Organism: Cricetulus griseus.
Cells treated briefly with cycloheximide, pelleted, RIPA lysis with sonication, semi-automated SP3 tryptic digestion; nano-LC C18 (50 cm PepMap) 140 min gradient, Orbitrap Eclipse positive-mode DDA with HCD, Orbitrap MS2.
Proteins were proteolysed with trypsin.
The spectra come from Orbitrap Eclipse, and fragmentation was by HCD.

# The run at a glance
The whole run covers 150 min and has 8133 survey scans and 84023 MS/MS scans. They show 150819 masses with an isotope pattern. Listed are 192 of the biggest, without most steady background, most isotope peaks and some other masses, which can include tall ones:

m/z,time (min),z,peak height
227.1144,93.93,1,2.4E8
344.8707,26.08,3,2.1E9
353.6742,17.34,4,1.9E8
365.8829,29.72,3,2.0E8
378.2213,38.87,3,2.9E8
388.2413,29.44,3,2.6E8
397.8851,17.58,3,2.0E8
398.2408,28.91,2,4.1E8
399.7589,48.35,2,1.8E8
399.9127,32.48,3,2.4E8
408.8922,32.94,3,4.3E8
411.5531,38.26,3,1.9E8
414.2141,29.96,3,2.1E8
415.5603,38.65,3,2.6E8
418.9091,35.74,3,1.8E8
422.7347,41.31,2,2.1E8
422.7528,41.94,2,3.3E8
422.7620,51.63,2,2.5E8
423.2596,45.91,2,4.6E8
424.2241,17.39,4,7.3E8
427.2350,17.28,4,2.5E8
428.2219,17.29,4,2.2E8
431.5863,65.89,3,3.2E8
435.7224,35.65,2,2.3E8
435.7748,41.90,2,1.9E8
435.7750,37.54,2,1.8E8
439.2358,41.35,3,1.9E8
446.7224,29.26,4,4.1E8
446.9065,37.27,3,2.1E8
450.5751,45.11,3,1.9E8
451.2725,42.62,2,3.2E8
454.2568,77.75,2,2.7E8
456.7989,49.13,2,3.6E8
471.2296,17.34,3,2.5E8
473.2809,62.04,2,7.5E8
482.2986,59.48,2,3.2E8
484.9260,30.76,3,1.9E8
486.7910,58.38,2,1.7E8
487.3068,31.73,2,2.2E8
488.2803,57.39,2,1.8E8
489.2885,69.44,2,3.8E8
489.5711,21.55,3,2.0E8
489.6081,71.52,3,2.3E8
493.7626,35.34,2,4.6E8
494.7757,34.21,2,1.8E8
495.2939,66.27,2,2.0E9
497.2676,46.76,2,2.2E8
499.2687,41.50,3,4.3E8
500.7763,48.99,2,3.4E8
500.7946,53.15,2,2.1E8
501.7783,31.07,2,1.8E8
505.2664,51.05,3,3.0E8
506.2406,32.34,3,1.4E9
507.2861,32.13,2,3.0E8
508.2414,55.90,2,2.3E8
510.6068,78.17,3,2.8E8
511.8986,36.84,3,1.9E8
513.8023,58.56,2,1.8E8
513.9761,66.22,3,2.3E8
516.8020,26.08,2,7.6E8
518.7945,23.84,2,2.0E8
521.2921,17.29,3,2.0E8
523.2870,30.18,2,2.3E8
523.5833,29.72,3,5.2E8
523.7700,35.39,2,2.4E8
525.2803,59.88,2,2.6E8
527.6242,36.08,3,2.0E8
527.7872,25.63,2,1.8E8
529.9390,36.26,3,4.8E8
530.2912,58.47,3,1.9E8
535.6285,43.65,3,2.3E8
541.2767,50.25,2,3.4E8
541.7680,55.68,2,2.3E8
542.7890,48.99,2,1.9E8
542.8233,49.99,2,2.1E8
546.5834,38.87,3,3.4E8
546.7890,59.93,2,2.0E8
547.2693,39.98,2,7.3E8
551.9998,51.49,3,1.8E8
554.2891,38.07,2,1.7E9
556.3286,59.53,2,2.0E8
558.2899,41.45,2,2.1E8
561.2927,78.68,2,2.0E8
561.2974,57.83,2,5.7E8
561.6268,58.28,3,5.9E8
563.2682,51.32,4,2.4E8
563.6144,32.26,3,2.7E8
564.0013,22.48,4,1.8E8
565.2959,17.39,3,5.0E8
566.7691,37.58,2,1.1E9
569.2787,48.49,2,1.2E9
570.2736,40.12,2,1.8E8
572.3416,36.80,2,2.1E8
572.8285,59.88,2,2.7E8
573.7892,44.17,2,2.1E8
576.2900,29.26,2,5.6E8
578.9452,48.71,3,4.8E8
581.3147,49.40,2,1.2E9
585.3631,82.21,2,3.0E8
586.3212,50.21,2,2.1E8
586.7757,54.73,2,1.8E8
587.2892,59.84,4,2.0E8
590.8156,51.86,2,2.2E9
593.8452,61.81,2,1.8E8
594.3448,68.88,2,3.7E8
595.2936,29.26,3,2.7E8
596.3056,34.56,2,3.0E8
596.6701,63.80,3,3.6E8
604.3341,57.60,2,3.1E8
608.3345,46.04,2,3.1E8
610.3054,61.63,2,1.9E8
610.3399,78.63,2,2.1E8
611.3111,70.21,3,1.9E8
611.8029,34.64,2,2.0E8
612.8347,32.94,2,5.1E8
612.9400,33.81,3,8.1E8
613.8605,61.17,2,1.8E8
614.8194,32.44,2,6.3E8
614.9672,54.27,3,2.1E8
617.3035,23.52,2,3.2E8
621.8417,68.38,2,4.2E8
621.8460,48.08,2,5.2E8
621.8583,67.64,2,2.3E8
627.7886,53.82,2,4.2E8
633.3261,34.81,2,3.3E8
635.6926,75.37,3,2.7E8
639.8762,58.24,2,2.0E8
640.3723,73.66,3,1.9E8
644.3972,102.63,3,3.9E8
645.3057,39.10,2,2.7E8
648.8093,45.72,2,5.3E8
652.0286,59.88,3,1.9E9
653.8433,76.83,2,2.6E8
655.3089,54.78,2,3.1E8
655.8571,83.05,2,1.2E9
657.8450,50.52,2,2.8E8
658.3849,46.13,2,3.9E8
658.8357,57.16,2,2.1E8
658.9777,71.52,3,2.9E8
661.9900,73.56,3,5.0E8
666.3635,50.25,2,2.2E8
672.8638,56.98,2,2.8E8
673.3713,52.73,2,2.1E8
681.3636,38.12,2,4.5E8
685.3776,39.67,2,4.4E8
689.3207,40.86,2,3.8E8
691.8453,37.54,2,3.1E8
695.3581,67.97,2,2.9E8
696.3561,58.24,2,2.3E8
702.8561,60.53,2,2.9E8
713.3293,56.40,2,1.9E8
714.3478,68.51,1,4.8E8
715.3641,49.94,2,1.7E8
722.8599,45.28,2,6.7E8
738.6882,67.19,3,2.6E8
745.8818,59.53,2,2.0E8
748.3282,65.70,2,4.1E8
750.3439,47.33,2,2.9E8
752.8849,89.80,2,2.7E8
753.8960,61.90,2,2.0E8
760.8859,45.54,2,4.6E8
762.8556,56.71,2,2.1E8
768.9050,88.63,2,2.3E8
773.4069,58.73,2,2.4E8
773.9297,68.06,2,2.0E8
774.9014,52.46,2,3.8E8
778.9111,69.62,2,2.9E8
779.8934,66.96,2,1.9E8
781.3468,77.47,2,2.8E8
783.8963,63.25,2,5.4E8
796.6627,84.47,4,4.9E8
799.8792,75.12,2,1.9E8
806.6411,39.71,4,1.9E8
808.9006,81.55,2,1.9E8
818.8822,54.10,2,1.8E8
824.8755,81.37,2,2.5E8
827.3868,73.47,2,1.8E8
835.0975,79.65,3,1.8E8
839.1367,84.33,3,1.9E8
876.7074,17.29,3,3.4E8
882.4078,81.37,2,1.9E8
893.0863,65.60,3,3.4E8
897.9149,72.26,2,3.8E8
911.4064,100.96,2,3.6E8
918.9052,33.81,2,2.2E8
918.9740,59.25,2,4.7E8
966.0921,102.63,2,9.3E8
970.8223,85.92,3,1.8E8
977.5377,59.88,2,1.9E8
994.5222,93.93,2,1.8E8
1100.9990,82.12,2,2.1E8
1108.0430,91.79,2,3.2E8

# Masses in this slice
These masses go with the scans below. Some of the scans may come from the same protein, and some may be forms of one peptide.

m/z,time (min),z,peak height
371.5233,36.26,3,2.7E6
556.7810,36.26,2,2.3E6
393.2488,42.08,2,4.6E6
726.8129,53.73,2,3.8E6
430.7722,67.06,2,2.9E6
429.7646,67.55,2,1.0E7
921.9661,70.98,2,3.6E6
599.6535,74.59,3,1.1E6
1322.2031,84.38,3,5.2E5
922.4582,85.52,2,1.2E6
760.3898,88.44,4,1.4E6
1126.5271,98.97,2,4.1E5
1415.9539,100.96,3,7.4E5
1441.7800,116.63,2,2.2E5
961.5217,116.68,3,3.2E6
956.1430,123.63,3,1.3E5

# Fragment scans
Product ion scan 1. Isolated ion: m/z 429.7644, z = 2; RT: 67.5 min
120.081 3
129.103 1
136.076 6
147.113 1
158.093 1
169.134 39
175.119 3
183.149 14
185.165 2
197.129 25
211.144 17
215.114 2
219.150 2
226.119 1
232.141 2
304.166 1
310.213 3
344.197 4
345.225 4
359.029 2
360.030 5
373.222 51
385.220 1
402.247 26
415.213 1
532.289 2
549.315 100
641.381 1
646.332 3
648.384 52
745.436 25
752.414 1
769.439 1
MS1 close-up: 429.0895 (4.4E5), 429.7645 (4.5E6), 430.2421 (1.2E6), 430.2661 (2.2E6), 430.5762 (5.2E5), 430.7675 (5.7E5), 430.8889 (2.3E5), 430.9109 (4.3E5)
Ranking:
* LPVFGLGR, 99%
Protein: 28S ribosomal protein S34, mitochondrial (Mrps34, G3HBN7)
What each peak is:
imm(F)	120.081
y1-NH3	158.093
int(PV-CO)	169.134
y1	175.119
a2	183.149
int(PV)	197.129
b2	211.144
y2-NH3	215.114
y2	232.141
int(VFG)	304.166
b3	310.213
int(PVF)	344.197
y3	345.225
y7^2	373.222
y4-NH3	385.220
y4	402.247
y5-NH3	532.289
y5	549.315
y6	648.384
y7	745.436

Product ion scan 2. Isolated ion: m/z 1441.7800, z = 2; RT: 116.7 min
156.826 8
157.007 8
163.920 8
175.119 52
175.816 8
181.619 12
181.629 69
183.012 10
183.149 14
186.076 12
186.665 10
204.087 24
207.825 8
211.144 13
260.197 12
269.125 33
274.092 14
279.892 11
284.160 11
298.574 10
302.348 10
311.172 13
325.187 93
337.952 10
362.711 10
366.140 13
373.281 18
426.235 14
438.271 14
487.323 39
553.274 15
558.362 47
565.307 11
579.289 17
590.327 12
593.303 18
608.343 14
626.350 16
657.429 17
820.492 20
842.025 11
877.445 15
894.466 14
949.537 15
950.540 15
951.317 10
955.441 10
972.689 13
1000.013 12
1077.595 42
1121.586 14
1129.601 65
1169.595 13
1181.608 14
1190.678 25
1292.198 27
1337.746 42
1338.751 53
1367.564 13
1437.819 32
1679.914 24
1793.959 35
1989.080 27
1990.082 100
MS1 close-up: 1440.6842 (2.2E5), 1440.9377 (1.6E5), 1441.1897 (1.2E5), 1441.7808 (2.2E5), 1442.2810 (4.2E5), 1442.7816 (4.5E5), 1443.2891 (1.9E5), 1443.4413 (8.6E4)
Ranking:
* ISTPLNPGNPVNNQVFIQEYVANLLK, 90%
Protein: Exportin-1 (H671_1g3232, A0A061II77)
What each peak is:
y2	260.197
int(NPG)	269.125
b3-H2O	284.160
int(NPV)	311.172
int(PLN)	325.187
y3	373.281
int(TPLN)	426.235
y4	487.323
int(PVNNQ)	553.274
y5	558.362
int(PGNPVN)	579.289
int(PLNPGN)	593.303
b6-H2O	608.343
b6	626.350
y6	657.429
y7	820.492
b9-NH3	877.445
b9	894.466
y8	949.537
y8 13C	950.540
y9	1077.595
y10	1190.678
y11	1337.746
y11 13C	1338.751
y17	1989.080

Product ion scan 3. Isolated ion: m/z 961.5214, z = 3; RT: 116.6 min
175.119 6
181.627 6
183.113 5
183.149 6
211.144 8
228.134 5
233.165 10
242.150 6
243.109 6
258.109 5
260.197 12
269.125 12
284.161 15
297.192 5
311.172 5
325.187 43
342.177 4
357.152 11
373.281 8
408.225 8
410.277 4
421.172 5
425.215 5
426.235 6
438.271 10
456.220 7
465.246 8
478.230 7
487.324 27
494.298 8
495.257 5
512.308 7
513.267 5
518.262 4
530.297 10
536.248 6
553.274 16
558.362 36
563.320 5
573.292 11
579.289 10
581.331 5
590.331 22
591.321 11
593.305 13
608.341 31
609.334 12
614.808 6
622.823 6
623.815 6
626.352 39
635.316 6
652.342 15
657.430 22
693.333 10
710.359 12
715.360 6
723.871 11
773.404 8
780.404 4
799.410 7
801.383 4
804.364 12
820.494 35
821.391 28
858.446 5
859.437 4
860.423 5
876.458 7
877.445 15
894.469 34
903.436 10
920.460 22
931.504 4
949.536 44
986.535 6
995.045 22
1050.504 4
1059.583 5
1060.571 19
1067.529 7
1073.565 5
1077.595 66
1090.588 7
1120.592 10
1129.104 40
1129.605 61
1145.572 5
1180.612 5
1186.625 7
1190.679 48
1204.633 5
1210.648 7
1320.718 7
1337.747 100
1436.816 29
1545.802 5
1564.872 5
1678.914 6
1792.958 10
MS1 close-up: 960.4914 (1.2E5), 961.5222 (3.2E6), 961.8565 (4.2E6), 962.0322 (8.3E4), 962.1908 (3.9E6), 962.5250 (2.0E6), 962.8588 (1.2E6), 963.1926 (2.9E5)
Same neutral mass as scan 2, at another charge and at about the same time. The peaks in common include scan 2's y4, y5, y6, y7, y8, y9, y10 and y11.
Ranking:
* ISTPLNPGNPVNNQVFIQEYVANLLK, 99%
Protein: Exportin-1 (H671_1g3232, A0A061II77)
What each peak is:
b2-H2O	183.113
int(PL-CO)	183.149
int(PL)	211.144
int(LN)	228.134
int(IQ)	242.150
int(NQ)	243.109
int(QE)	258.109
y2	260.197
int(NPG)	269.125
b3-H2O	284.161
int(NPV)	311.172
int(PLN)	325.187
int(NQV)	342.177
int(NNQ)	357.152
y3	373.281
int(QEY)	421.172
int(NPVN)	425.215
int(TPLN)	426.235
int(VNNQ)	456.220
int(PGNPV)	465.246
y4	487.324
b5-H2O	494.298
b5	512.308
int(FIQE)	518.262
y9-H2O^2	530.297
int(PVNNQ)	553.274
y5	558.362
int(PGNPVN)	579.289
int(PLNPGN)	593.305
b6-H2O	608.341
b6	626.352
int(PVNNQV)	652.342
y6	657.430
y7	820.494
b9-H2O	876.458
b9-NH3	877.445
b9	894.469
y8	949.536
y17-NH3^2	986.535
y17^2	995.045
y9-H2O	1059.583
y9-NH3	1060.571
b11-NH3	1073.565
y9	1077.595
b11	1090.588
y20-NH3^2	1120.592
y20^2	1129.104
y20^2 13C	1129.605
b12-H2O	1186.625
y10	1190.679
b12	1204.633
y11-NH3	1320.718
y11	1337.747
y12	1436.816
b15	1545.802
y13	1564.872
y14	1678.914
y15	1792.958

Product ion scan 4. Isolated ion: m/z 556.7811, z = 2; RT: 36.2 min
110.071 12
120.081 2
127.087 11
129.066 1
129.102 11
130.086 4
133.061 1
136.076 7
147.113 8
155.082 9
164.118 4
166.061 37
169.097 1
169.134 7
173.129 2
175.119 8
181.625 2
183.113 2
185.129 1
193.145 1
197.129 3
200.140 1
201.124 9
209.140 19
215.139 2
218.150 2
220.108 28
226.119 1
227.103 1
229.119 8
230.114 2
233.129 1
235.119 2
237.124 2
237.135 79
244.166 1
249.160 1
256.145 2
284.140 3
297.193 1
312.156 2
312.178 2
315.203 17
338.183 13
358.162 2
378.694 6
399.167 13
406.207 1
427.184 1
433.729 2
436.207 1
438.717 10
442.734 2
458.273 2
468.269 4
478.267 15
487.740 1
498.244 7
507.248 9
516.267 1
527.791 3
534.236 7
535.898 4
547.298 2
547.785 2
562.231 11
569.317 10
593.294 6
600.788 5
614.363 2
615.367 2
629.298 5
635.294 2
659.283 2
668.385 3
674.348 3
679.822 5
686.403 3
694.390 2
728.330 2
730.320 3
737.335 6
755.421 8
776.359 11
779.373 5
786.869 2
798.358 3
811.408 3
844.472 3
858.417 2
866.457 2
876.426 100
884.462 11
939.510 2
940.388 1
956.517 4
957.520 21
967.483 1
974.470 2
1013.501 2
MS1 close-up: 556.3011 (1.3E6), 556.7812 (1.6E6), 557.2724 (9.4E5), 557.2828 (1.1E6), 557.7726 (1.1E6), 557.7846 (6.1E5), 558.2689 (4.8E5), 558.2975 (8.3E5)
Ranking:
* VHPWDYPAK, 99%
Protein: 28S ribosomal protein S34, mitochondrial (Mrps34, G3HBN7)
What each peak is:
imm(H)	110.071
y1-H2O	129.102
y1-NH3	130.086
imm(Y)	136.076
y1	147.113
int(PA)	169.097
y2-H2O	200.140
y2-NH3	201.124
a2	209.140
y2	218.150
int(HP)	235.119
b2	237.135
int(PW-CO)	256.145
int(PW)	284.140
y3-H2O	297.193
y3	315.203
int(PWD)	399.167
y7^2	438.717
y4	478.267
y8-H2O^2	498.244
y8^2	507.248
int(PWDY)	562.231
y5	593.294
b5	635.294
int(PWDYP)	659.283
int(PWDYPA)	730.320
y6	779.373
b6	798.358
y7-H2O	858.417
y7	876.426

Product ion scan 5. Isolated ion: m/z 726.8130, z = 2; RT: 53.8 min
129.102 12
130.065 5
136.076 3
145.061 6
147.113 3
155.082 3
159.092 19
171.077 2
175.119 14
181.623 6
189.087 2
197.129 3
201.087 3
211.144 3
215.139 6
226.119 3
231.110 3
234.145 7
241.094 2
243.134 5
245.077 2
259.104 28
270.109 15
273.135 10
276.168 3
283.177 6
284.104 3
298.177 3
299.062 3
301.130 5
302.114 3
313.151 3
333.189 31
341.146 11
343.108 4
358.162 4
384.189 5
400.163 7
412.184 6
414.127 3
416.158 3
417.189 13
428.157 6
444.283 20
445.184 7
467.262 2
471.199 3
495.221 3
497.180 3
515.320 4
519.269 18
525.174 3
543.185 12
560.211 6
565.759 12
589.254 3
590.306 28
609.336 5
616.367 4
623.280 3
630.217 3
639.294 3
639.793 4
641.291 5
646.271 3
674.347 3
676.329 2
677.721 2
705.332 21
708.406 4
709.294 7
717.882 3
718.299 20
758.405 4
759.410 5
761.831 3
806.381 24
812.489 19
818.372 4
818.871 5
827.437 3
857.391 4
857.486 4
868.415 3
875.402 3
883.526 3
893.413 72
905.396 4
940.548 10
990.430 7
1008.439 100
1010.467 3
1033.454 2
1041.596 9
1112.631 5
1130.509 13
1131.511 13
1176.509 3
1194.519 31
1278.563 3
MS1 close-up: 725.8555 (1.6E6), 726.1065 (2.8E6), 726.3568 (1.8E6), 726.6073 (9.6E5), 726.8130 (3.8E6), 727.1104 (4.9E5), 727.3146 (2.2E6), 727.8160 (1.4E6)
Ranking:
* SGNWDSTDAWGTR, 99%
Protein: Sorting nexin-9 (H671_2g5527, A0A061IJ46)
What each peak is:
b2	145.061
imm(W)	159.092
int(ST-H2O)	171.077
y1	175.119
int(ST)	189.087
a3	231.110
b3-H2O	241.094
b3	259.104
int(NW-CO)	273.135
y2	276.168
int(NW)	301.130
int(WD)	302.114
y3	333.189
int(NWD)	416.158
a4	417.189
b4-NH3	428.157
b4	445.184
y4	519.269
b5-NH3	543.185
b5	560.211
y10-NH3^2	589.254
y5	590.306
b6-NH3	630.217
y11-NH3^2	646.271
y6	705.332
p-NH3^2	718.299
y7	806.381
y8-H2O	875.402
y8	893.413
y9-H2O	990.430
y9	1008.439
y10-H2O	1176.509
y10	1194.519

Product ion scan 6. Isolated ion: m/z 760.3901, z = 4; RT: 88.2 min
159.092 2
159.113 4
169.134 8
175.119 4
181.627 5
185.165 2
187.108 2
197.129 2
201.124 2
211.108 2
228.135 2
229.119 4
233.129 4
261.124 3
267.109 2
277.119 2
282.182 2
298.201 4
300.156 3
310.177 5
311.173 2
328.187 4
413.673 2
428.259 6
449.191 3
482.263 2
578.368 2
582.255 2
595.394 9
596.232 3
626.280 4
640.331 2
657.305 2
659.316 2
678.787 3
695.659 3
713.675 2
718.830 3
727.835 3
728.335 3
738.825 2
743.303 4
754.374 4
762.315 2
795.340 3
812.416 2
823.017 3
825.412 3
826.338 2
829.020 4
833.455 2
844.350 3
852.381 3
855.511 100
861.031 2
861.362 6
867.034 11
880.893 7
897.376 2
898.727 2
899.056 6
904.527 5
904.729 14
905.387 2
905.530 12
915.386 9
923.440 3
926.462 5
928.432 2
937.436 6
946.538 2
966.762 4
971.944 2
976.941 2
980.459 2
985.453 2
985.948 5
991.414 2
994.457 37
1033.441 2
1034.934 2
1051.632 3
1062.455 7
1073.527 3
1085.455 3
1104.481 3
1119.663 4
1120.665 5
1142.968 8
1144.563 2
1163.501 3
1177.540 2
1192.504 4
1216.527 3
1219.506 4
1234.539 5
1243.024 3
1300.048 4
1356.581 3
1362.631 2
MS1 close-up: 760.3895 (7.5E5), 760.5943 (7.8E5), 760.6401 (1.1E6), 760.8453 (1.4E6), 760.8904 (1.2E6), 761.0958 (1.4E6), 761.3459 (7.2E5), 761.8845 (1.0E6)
Ranking:
* HEEEAFTAFTAKPEDGLNPVPYPPLLR, 99%
Protein: 28S ribosomal protein S34, mitochondrial (Mrps34, G3HBN7)
What each peak is:
int(PV-CO)	169.134
y1	175.119
int(PV)	197.129
int(LN)	228.135
int(PY-CO)	233.129
int(PY)	261.124
b2	267.109
y5^2	298.201
int(NPV)	311.173
b7-H2O^2	413.673
y7^2	428.259
b8-H2O^2	449.191
y5-NH3	578.368
b10^2	582.255
y5	595.394
b5	596.232
int(PEDGLN)	626.280
b19^3	695.659
b6	743.303
b7-H2O	826.338
b7	844.350
b15^2	852.381
y7	855.511
b16^2	880.893
b8-H2O	897.376
b8	915.386
b17-H2O^2	928.432
b17^2	937.436
b18-H2O^2	985.453
b18-NH3^2	985.948
b18^2	994.457
y9	1051.632
b9	1062.455
b10	1163.501
b11-H2O	1216.527
b11	1234.539
b12	1362.631

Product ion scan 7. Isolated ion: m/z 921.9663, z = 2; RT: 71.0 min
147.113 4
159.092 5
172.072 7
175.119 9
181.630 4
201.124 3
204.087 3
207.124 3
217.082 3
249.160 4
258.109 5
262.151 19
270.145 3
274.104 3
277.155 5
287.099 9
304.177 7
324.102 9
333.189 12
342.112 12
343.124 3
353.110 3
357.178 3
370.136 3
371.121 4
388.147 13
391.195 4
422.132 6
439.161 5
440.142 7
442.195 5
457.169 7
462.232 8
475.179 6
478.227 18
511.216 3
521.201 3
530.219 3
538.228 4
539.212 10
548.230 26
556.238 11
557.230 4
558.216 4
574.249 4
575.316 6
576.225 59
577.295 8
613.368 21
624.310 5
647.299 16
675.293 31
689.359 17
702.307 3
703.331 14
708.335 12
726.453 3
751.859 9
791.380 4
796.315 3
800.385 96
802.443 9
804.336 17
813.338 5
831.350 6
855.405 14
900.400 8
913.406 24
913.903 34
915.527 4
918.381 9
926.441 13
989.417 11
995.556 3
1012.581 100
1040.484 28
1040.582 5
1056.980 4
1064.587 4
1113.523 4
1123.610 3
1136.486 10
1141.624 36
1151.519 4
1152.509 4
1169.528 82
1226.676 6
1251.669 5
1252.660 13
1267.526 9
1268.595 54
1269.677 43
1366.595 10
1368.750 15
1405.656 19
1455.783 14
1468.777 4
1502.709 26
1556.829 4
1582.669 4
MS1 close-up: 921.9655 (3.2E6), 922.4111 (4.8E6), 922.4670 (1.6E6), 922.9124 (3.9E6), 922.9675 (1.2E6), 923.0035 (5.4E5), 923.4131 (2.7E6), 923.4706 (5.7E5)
Ranking:
* NGDTSVQEPLLNLEGTR, 99%
Protein: 28S ribosomal protein S34, mitochondrial (Mrps34, G3HBN7)
What each peak is:
b2	172.072
y1	175.119
int(GDT)	274.104
b3	287.099
y3	333.189
int(VQE)	357.178
b4-H2O	370.136
b4-NH3	371.121
b4	388.147
b5-H2O	457.169
y4	462.232
b5	475.179
b6-H2O	556.238
b6	574.249
y5	575.316
y6	689.359
b7	702.307
y7	802.443
b8-H2O	813.338
b8	831.350
y8	915.527
y9-NH3	995.556
y9	1012.581
y10-H2O	1123.610
y10	1141.624
y11-H2O	1251.669
y11-NH3	1252.660
y11	1269.677
y12	1368.750
y13	1455.783
y14	1556.829

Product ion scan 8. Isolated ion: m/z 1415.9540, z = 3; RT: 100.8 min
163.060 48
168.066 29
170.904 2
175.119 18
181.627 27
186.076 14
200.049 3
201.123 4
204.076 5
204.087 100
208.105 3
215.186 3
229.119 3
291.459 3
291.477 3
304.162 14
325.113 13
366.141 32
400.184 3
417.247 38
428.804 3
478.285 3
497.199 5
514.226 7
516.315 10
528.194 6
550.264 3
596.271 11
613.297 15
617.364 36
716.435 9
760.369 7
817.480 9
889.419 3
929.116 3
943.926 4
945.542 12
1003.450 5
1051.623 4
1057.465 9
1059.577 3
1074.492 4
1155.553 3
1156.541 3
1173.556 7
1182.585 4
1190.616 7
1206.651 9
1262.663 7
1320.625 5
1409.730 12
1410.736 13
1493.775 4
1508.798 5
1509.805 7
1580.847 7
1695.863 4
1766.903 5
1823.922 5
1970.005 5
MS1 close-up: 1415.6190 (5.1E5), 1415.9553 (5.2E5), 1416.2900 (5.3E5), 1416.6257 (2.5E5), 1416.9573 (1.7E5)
Ranking: no confident match

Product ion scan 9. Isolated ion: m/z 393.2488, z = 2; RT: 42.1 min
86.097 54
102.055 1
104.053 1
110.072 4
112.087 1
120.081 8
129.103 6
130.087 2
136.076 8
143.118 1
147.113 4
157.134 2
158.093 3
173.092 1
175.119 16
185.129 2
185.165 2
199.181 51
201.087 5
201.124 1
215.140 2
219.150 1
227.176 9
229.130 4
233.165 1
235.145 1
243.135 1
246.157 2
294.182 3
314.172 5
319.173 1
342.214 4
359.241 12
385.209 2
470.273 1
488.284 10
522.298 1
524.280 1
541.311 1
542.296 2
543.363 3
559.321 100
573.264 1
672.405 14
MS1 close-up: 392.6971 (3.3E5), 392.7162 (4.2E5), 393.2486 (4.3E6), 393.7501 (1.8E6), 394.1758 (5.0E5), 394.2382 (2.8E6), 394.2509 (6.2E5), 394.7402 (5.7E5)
Ranking:
* LIAELAR, 95%
Protein: 28S ribosomal protein S34, mitochondrial (Mrps34, G3HBN7)
What each peak is:
imm(L/I)	86.097
imm(E)	102.055
imm(R-NH3)	112.087
int(IA-CO)	157.134
y1-NH3	158.093
int(AE-CO)	173.092
y1	175.119
int(IA)	185.129
a2	199.181
int(AE)	201.087
int(EL-CO)	215.140
b2	227.176
y2-NH3	229.130
int(EL)	243.135
y2	246.157
int(IAE)	314.172
y3-NH3	342.214
y3	359.241
int(AELA)	385.209
y4-H2O	470.273
y4	488.284
y5-H2O	541.311
y5-NH3	542.296
y5	559.321
y6	672.405

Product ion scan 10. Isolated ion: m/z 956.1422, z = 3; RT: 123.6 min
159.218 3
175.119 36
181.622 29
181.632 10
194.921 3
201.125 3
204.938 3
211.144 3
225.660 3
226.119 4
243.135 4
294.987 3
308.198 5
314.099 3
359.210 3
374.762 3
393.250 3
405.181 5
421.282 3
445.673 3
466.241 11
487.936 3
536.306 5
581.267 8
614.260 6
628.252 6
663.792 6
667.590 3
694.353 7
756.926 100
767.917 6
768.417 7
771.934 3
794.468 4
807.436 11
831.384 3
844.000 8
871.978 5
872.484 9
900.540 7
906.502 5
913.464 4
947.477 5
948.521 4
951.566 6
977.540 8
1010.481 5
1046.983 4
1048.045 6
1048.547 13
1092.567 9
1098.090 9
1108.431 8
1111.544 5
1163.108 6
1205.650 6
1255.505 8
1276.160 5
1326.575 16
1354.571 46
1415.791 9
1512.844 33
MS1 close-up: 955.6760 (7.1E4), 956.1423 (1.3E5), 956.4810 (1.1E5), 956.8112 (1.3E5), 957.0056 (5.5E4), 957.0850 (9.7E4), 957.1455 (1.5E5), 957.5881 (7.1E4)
Ranking:
* SNDPQMVAENFVPPLLDAVLIDYQR, carrying a sodium ion in place of a proton (+21.982 Da) at an undetermined site, 90%
Protein: Exportin-1 (H671_1g3232, A0A061II77)
What each peak is:
y1	175.119
int(PL)	211.144
int(PQ)	226.119
int(PPL)	308.198
int(PPLL)	421.282
y3	466.241
int(PPLLD)	536.306
y4	581.267
y5	694.353
y13^2	756.926
y6	807.436
y7	906.502
y8	977.540
y18^2	1048.045
y18^2 13C	1048.547
y9	1092.567
b10	1108.431
y20^2	1163.108
y10	1205.650
b11	1255.505
a12	1326.575
b12	1354.571
y12	1415.791
y13	1512.844

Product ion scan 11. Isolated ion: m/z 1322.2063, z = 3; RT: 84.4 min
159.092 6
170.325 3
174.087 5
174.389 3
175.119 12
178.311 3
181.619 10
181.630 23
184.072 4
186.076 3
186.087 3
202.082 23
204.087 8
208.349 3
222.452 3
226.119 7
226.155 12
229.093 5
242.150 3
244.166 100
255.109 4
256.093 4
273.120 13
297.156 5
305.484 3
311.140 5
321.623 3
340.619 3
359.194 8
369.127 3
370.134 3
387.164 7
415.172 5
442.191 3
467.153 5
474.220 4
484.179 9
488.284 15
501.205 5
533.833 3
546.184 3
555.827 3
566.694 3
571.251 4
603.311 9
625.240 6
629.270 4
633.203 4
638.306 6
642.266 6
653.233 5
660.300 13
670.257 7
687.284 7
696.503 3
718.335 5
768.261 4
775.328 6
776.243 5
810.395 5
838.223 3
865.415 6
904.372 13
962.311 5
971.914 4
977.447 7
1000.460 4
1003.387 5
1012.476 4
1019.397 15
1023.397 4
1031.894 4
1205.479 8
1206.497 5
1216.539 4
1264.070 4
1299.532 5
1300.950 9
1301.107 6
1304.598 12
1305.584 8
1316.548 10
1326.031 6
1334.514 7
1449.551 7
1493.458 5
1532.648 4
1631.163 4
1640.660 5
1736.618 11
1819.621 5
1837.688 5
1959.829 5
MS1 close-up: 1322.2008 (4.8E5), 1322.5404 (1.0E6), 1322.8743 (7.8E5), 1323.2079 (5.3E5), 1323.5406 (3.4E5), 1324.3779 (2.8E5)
Ranking:
* NSANNWDTAFGHPQAYQGPATGDDDEWDEDWDDPK, 99%
Protein: Sorting nexin-9 (H671_2g5527, A0A061IJ46)
What each peak is:
imm(W)	159.092
a2	174.087
b2-H2O	184.072
int(AN)	186.087
b2	202.082
int(PQ)	226.119
y2-H2O	226.155
int(NN)	229.093
y2	244.166
b3-H2O	255.109
b3-NH3	256.093
b3	273.120
int(PQA)	297.156
y3	359.194
b4-NH3	370.134
b4	387.164
int(NNW)	415.172
int(PATGD)	442.191
y4	474.220
b5-NH3	484.179
b5	501.205
int(DDEW)	546.184
y5	660.300
b6-NH3	670.257
b6	687.284
y6	775.328
y7	904.372
b18-NH3^2	971.914
y17^2	1003.387
y8	1019.397
y18^2	1031.894
y9	1205.479
y10	1334.514
y11	1449.551
y29-NH3^2	1631.163
y14	1736.618
y15	1837.688
b18	1959.829

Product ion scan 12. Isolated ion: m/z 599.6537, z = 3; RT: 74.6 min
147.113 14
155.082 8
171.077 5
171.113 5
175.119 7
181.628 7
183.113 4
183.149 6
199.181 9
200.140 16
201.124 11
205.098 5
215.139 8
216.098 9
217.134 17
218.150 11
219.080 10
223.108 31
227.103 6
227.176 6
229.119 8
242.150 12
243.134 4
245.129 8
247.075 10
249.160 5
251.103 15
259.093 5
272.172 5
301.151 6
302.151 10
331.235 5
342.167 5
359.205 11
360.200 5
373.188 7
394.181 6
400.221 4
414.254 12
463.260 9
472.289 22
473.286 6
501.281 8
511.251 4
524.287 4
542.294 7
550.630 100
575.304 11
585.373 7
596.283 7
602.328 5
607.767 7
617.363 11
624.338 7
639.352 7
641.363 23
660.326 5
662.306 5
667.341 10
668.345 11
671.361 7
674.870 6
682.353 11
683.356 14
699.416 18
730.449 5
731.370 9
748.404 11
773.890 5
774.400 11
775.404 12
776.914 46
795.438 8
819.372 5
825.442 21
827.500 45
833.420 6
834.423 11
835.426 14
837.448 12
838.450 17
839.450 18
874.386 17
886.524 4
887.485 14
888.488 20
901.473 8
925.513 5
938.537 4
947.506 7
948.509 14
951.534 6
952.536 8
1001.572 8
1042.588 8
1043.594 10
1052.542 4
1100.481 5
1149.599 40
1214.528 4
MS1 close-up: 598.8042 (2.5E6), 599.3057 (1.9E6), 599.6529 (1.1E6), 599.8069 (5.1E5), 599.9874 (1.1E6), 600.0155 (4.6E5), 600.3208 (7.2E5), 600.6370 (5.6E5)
Ranking:
* FPGFAKPGMEQYLLAK, 99%
Protein: Sorting nexin-9 (H671_2g5527, A0A061IJ46)
What each peak is:
y1	147.113
y2-H2O	200.140
y2-NH3	201.124
a2	217.134
y2	218.150
b2	245.129
b3	302.151
y3	331.235
y15^3	550.630
y10^2	575.304
y11^2	639.352
y12^2	674.870
y13^2	748.404
y14^2	776.914
y15^2	825.442
y9	1052.542
y10	1149.599
Apparently also in the isolation window: SPGPHWPDPENLLSPR (3+), giving y1 175.119, y2 272.172, y3 359.205, y4 472.289, y5 585.373, b6 662.306, y6 699.416, b8 874.386, y8 925.513, b10 1100.481, b11 1214.528

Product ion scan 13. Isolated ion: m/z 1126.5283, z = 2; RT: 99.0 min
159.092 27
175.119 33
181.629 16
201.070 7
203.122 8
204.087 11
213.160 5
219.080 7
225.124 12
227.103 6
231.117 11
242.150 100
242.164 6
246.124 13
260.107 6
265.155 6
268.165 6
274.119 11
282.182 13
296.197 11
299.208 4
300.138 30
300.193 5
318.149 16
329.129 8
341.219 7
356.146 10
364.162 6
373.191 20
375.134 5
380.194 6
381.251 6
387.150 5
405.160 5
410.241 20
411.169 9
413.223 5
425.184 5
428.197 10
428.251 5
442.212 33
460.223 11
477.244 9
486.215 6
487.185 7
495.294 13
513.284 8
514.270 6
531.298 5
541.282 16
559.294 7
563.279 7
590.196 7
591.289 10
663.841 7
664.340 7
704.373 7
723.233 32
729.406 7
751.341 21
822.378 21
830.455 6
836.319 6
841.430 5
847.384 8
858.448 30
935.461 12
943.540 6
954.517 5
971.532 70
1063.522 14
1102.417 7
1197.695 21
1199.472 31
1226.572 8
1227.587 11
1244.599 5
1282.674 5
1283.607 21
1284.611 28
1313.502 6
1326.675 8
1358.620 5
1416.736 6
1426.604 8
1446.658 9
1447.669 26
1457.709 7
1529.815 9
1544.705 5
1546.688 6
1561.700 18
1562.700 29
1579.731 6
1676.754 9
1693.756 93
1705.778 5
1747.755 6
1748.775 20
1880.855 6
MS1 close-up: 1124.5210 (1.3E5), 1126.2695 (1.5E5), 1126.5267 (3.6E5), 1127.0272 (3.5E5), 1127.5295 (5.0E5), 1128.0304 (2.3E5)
Ranking:
* LQMSVPGILNPHEIPEEMCD, 99%
Protein: a variant or close relative of Exportin-1 (H671_1g3232, A0A061II77)
What each peak is:
b2-NH3	225.124
b2	242.150
int(PGI)	268.165
int(MSV-H2O)	300.138
int(MSV)	318.149
int(ILN)	341.219
int(PEE)	356.146
int(PHE)	364.162
b3	373.191
int(HEI)	380.194
int(PGIL)	381.251
b4-H2O	442.212
b4	460.223
int(PHEI)	477.244
int(PEEM)	487.185
int(PGILN)	495.294
a5	531.298
b5-H2O	541.282
b5	559.294
int(PEEMC)	590.196
y6	723.233
y7	836.319
y15^2	847.384
y9	1102.417
y10	1199.472
b13	1416.736
y12	1426.604
b14	1529.815
y15	1693.756

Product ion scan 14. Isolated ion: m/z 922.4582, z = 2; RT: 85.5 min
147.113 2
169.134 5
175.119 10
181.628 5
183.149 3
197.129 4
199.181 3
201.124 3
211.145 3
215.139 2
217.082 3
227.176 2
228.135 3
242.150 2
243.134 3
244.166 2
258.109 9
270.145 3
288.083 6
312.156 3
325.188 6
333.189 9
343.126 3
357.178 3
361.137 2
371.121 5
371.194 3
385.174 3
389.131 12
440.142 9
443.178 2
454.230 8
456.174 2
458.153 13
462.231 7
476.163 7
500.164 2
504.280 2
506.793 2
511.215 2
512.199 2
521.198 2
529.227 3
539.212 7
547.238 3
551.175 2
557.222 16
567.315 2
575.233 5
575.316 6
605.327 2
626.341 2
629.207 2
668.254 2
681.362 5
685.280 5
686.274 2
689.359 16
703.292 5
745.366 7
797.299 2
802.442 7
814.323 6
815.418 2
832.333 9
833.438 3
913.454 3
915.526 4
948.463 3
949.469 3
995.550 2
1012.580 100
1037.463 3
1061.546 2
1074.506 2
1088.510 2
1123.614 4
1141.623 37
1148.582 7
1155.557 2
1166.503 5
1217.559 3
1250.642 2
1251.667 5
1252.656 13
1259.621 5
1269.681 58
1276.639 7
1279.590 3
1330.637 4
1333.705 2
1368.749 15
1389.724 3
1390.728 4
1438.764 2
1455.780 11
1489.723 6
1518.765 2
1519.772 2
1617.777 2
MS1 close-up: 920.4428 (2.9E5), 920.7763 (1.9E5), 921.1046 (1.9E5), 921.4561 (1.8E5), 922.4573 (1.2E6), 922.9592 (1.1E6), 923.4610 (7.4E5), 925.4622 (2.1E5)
Compared with scan 7, this peptide measures about 0.98 Da heavier. Shared peaks include that scan's y6, y7, y8, y9, y10, y11, y12 and y13. Shifted by that mass: scan 7's b3 to 288.083, b4 to 389.131, b5 to 476.163, b6 to 575.233, b7 to 703.292.
Ranking:
* N[Deamidated]GDTSVQEPLLNLEGTR, 99%
Protein: 28S ribosomal protein S34, mitochondrial (Mrps34, G3HBN7)
What each peak is:
y1	175.119
int(PL-CO)	183.149
int(LL-CO)	199.181
int(PL)	211.145
int(LE-CO)	215.139
int(DT)	217.082
int(LL)	227.176
int(VQ)	228.135
int(LE)	243.134
int(QE)	258.109
b3	288.083
y3	333.189
int(VQE)	357.178
a4	361.137
b4-H2O	371.121
b4	389.131
int(VQEP)	454.230
b5-H2O	458.153
y4	462.231
b5	476.163
y9^2	506.793
a6	547.238
b6-H2O	557.222
b6	575.233
y5	575.316
y11-H2O^2	626.341
b7-H2O	685.280
y6	689.359
b7	703.292
y7	802.442
b8-H2O	814.323
b8	832.333
p-H2O^2	913.454
y8	915.526
y9-NH3	995.550
y9	1012.580
y10-H2O	1123.614
y10	1141.623
b11	1155.557
y11-H2O	1251.667
y11-NH3	1252.656
y11	1269.681
y12	1368.749
y13-NH3	1438.764
y13	1455.780

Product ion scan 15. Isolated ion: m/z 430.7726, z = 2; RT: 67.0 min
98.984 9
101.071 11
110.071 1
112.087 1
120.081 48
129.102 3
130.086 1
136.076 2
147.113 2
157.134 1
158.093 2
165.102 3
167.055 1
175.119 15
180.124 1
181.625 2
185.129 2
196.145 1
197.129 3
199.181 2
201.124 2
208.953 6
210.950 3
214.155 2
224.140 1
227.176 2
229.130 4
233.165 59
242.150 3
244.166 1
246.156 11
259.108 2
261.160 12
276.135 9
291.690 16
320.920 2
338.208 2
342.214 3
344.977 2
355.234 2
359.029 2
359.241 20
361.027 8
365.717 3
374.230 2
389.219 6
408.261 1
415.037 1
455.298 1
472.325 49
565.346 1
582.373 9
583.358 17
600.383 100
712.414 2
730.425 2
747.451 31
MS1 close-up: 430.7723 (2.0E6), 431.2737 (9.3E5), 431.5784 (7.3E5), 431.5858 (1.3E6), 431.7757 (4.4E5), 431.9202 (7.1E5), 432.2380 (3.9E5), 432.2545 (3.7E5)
Ranking:
* LFQLLAR, 99%
Protein: 28S ribosomal protein S34, mitochondrial (Mrps34, G3HBN7)
What each peak is:
imm(Q)	101.071
imm(R-NH3)	112.087
imm(F)	120.081
int(LA-CO)	157.134
y1-NH3	158.093
y1	175.119
int(LA)	185.129
int(LL-CO)	199.181
int(QL-CO)	214.155
int(LL)	227.176
y2-NH3	229.130
a2	233.165
int(QL)	242.150
y2	246.156
b2	261.160
int(FQ)	276.135
y3-NH3	342.214
int(QLL)	355.234
y3	359.241
y6-NH3^2	365.717
y6^2	374.230
b3	389.219
y4-NH3	455.298
y4	472.325
y5-NH3	583.358
y5	600.383
y6-NH3	730.425
y6	747.451

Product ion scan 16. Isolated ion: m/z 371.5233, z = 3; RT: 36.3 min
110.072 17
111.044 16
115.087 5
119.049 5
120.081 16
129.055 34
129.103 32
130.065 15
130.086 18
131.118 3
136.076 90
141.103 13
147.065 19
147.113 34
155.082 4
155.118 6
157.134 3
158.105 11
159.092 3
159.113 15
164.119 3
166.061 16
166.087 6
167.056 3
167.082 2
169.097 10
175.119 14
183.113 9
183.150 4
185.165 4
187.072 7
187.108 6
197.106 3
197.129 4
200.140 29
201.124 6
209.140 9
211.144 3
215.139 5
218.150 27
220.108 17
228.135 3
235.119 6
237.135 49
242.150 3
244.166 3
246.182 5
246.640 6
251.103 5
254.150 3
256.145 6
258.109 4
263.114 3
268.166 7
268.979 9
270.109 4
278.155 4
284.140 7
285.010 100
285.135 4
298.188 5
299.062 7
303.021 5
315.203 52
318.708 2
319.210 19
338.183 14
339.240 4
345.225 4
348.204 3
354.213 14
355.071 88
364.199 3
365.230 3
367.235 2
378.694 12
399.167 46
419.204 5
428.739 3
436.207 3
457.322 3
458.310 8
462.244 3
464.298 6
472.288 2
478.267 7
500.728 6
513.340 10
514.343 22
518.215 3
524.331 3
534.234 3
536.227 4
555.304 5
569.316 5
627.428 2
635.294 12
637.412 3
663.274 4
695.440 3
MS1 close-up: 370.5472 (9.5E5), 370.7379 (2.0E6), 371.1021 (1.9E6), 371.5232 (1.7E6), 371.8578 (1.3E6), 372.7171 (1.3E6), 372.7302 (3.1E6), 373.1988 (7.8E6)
The same neutral mass as scan 4, at another charge and at about the same time. Recurring here: scan 4's b2, b5, y1, y2, y3 and y4.
Ranking:
* VHPWDYPAK, 99%
Protein: 28S ribosomal protein S34, mitochondrial (Mrps34, G3HBN7)
What each peak is:
imm(H)	110.072
y1-H2O	129.103
y1-NH3	130.086
imm(Y)	136.076
y1	147.113
y3^2	158.105
imm(W)	159.092
y2-H2O	200.140
y2-NH3	201.124
a2	209.140
y2	218.150
b2	237.135
y3	315.203
int(PWD)	399.167
y4	478.267
int(HPWD)	536.227
b5	635.294

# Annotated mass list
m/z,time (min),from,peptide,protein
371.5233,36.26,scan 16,VHPWDYPAK,Mrps34
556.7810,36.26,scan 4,VHPWDYPAK,Mrps34
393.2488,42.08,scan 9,LIAELAR,Mrps34
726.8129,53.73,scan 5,SGNWDSTDAWGTR,Sorting nexin-9 (A0A061IJ46)
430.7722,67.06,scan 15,LFQLLAR,Mrps34
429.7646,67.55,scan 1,LPVFGLGR,Mrps34
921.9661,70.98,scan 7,NGDTSVQEPLLNLEGTR,Mrps34
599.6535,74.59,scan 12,FPGFAKPGMEQYLLAK,Sorting nexin-9 (A0A061IJ46)
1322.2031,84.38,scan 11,NSANNWDTAFGHPQAYQGPATGDDDEWDEDWDDPK,Sorting nexin-9 (A0A061IJ46)
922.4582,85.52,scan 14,N[Deamidated]GDTSVQEPLLNLEGTR,Mrps34
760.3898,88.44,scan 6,HEEEAFTAFTAKPEDGLNPVPYPPLLR,Mrps34
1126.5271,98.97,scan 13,LQMSVPGILNPHEIPEEMCD,a variant or close relative of Exportin-1 (A0A061II77)
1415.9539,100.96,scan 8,no label,-
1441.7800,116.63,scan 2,ISTPLNPGNPVNNQVFIQEYVANLLK,Exportin-1 (A0A061II77)
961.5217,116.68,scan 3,ISTPLNPGNPVNNQVFIQEYVANLLK,Exportin-1 (A0A061II77)
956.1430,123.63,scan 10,"SNDPQMVAENFVPPLLDAVLIDYQR and a sodium ion in place of a proton (+21.982 Da), position not fixed by the fragments",Exportin-1 (A0A061II77)

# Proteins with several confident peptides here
- Scans 1, 4, 6, 7, 9, 14, 15 and 16: 6 peptides of 28S ribosomal protein S34, mitochondrial (Mrps34, G3HBN7). These scans cover residues 10-16, 64-78, 145-171 and 181-206 of its 218 residues.
- Scans 2, 3, 10 and 13: 3 peptides of Exportin-1 (H671_1g3232, A0A061II77) or of its close relatives.
- Scans 5, 11 and 12: 3 peptides of Sorting nexin-9 (H671_2g5527, A0A061IJ46). These scans cover residues 109-121, 130-164 and 200-215 of its 835 residues.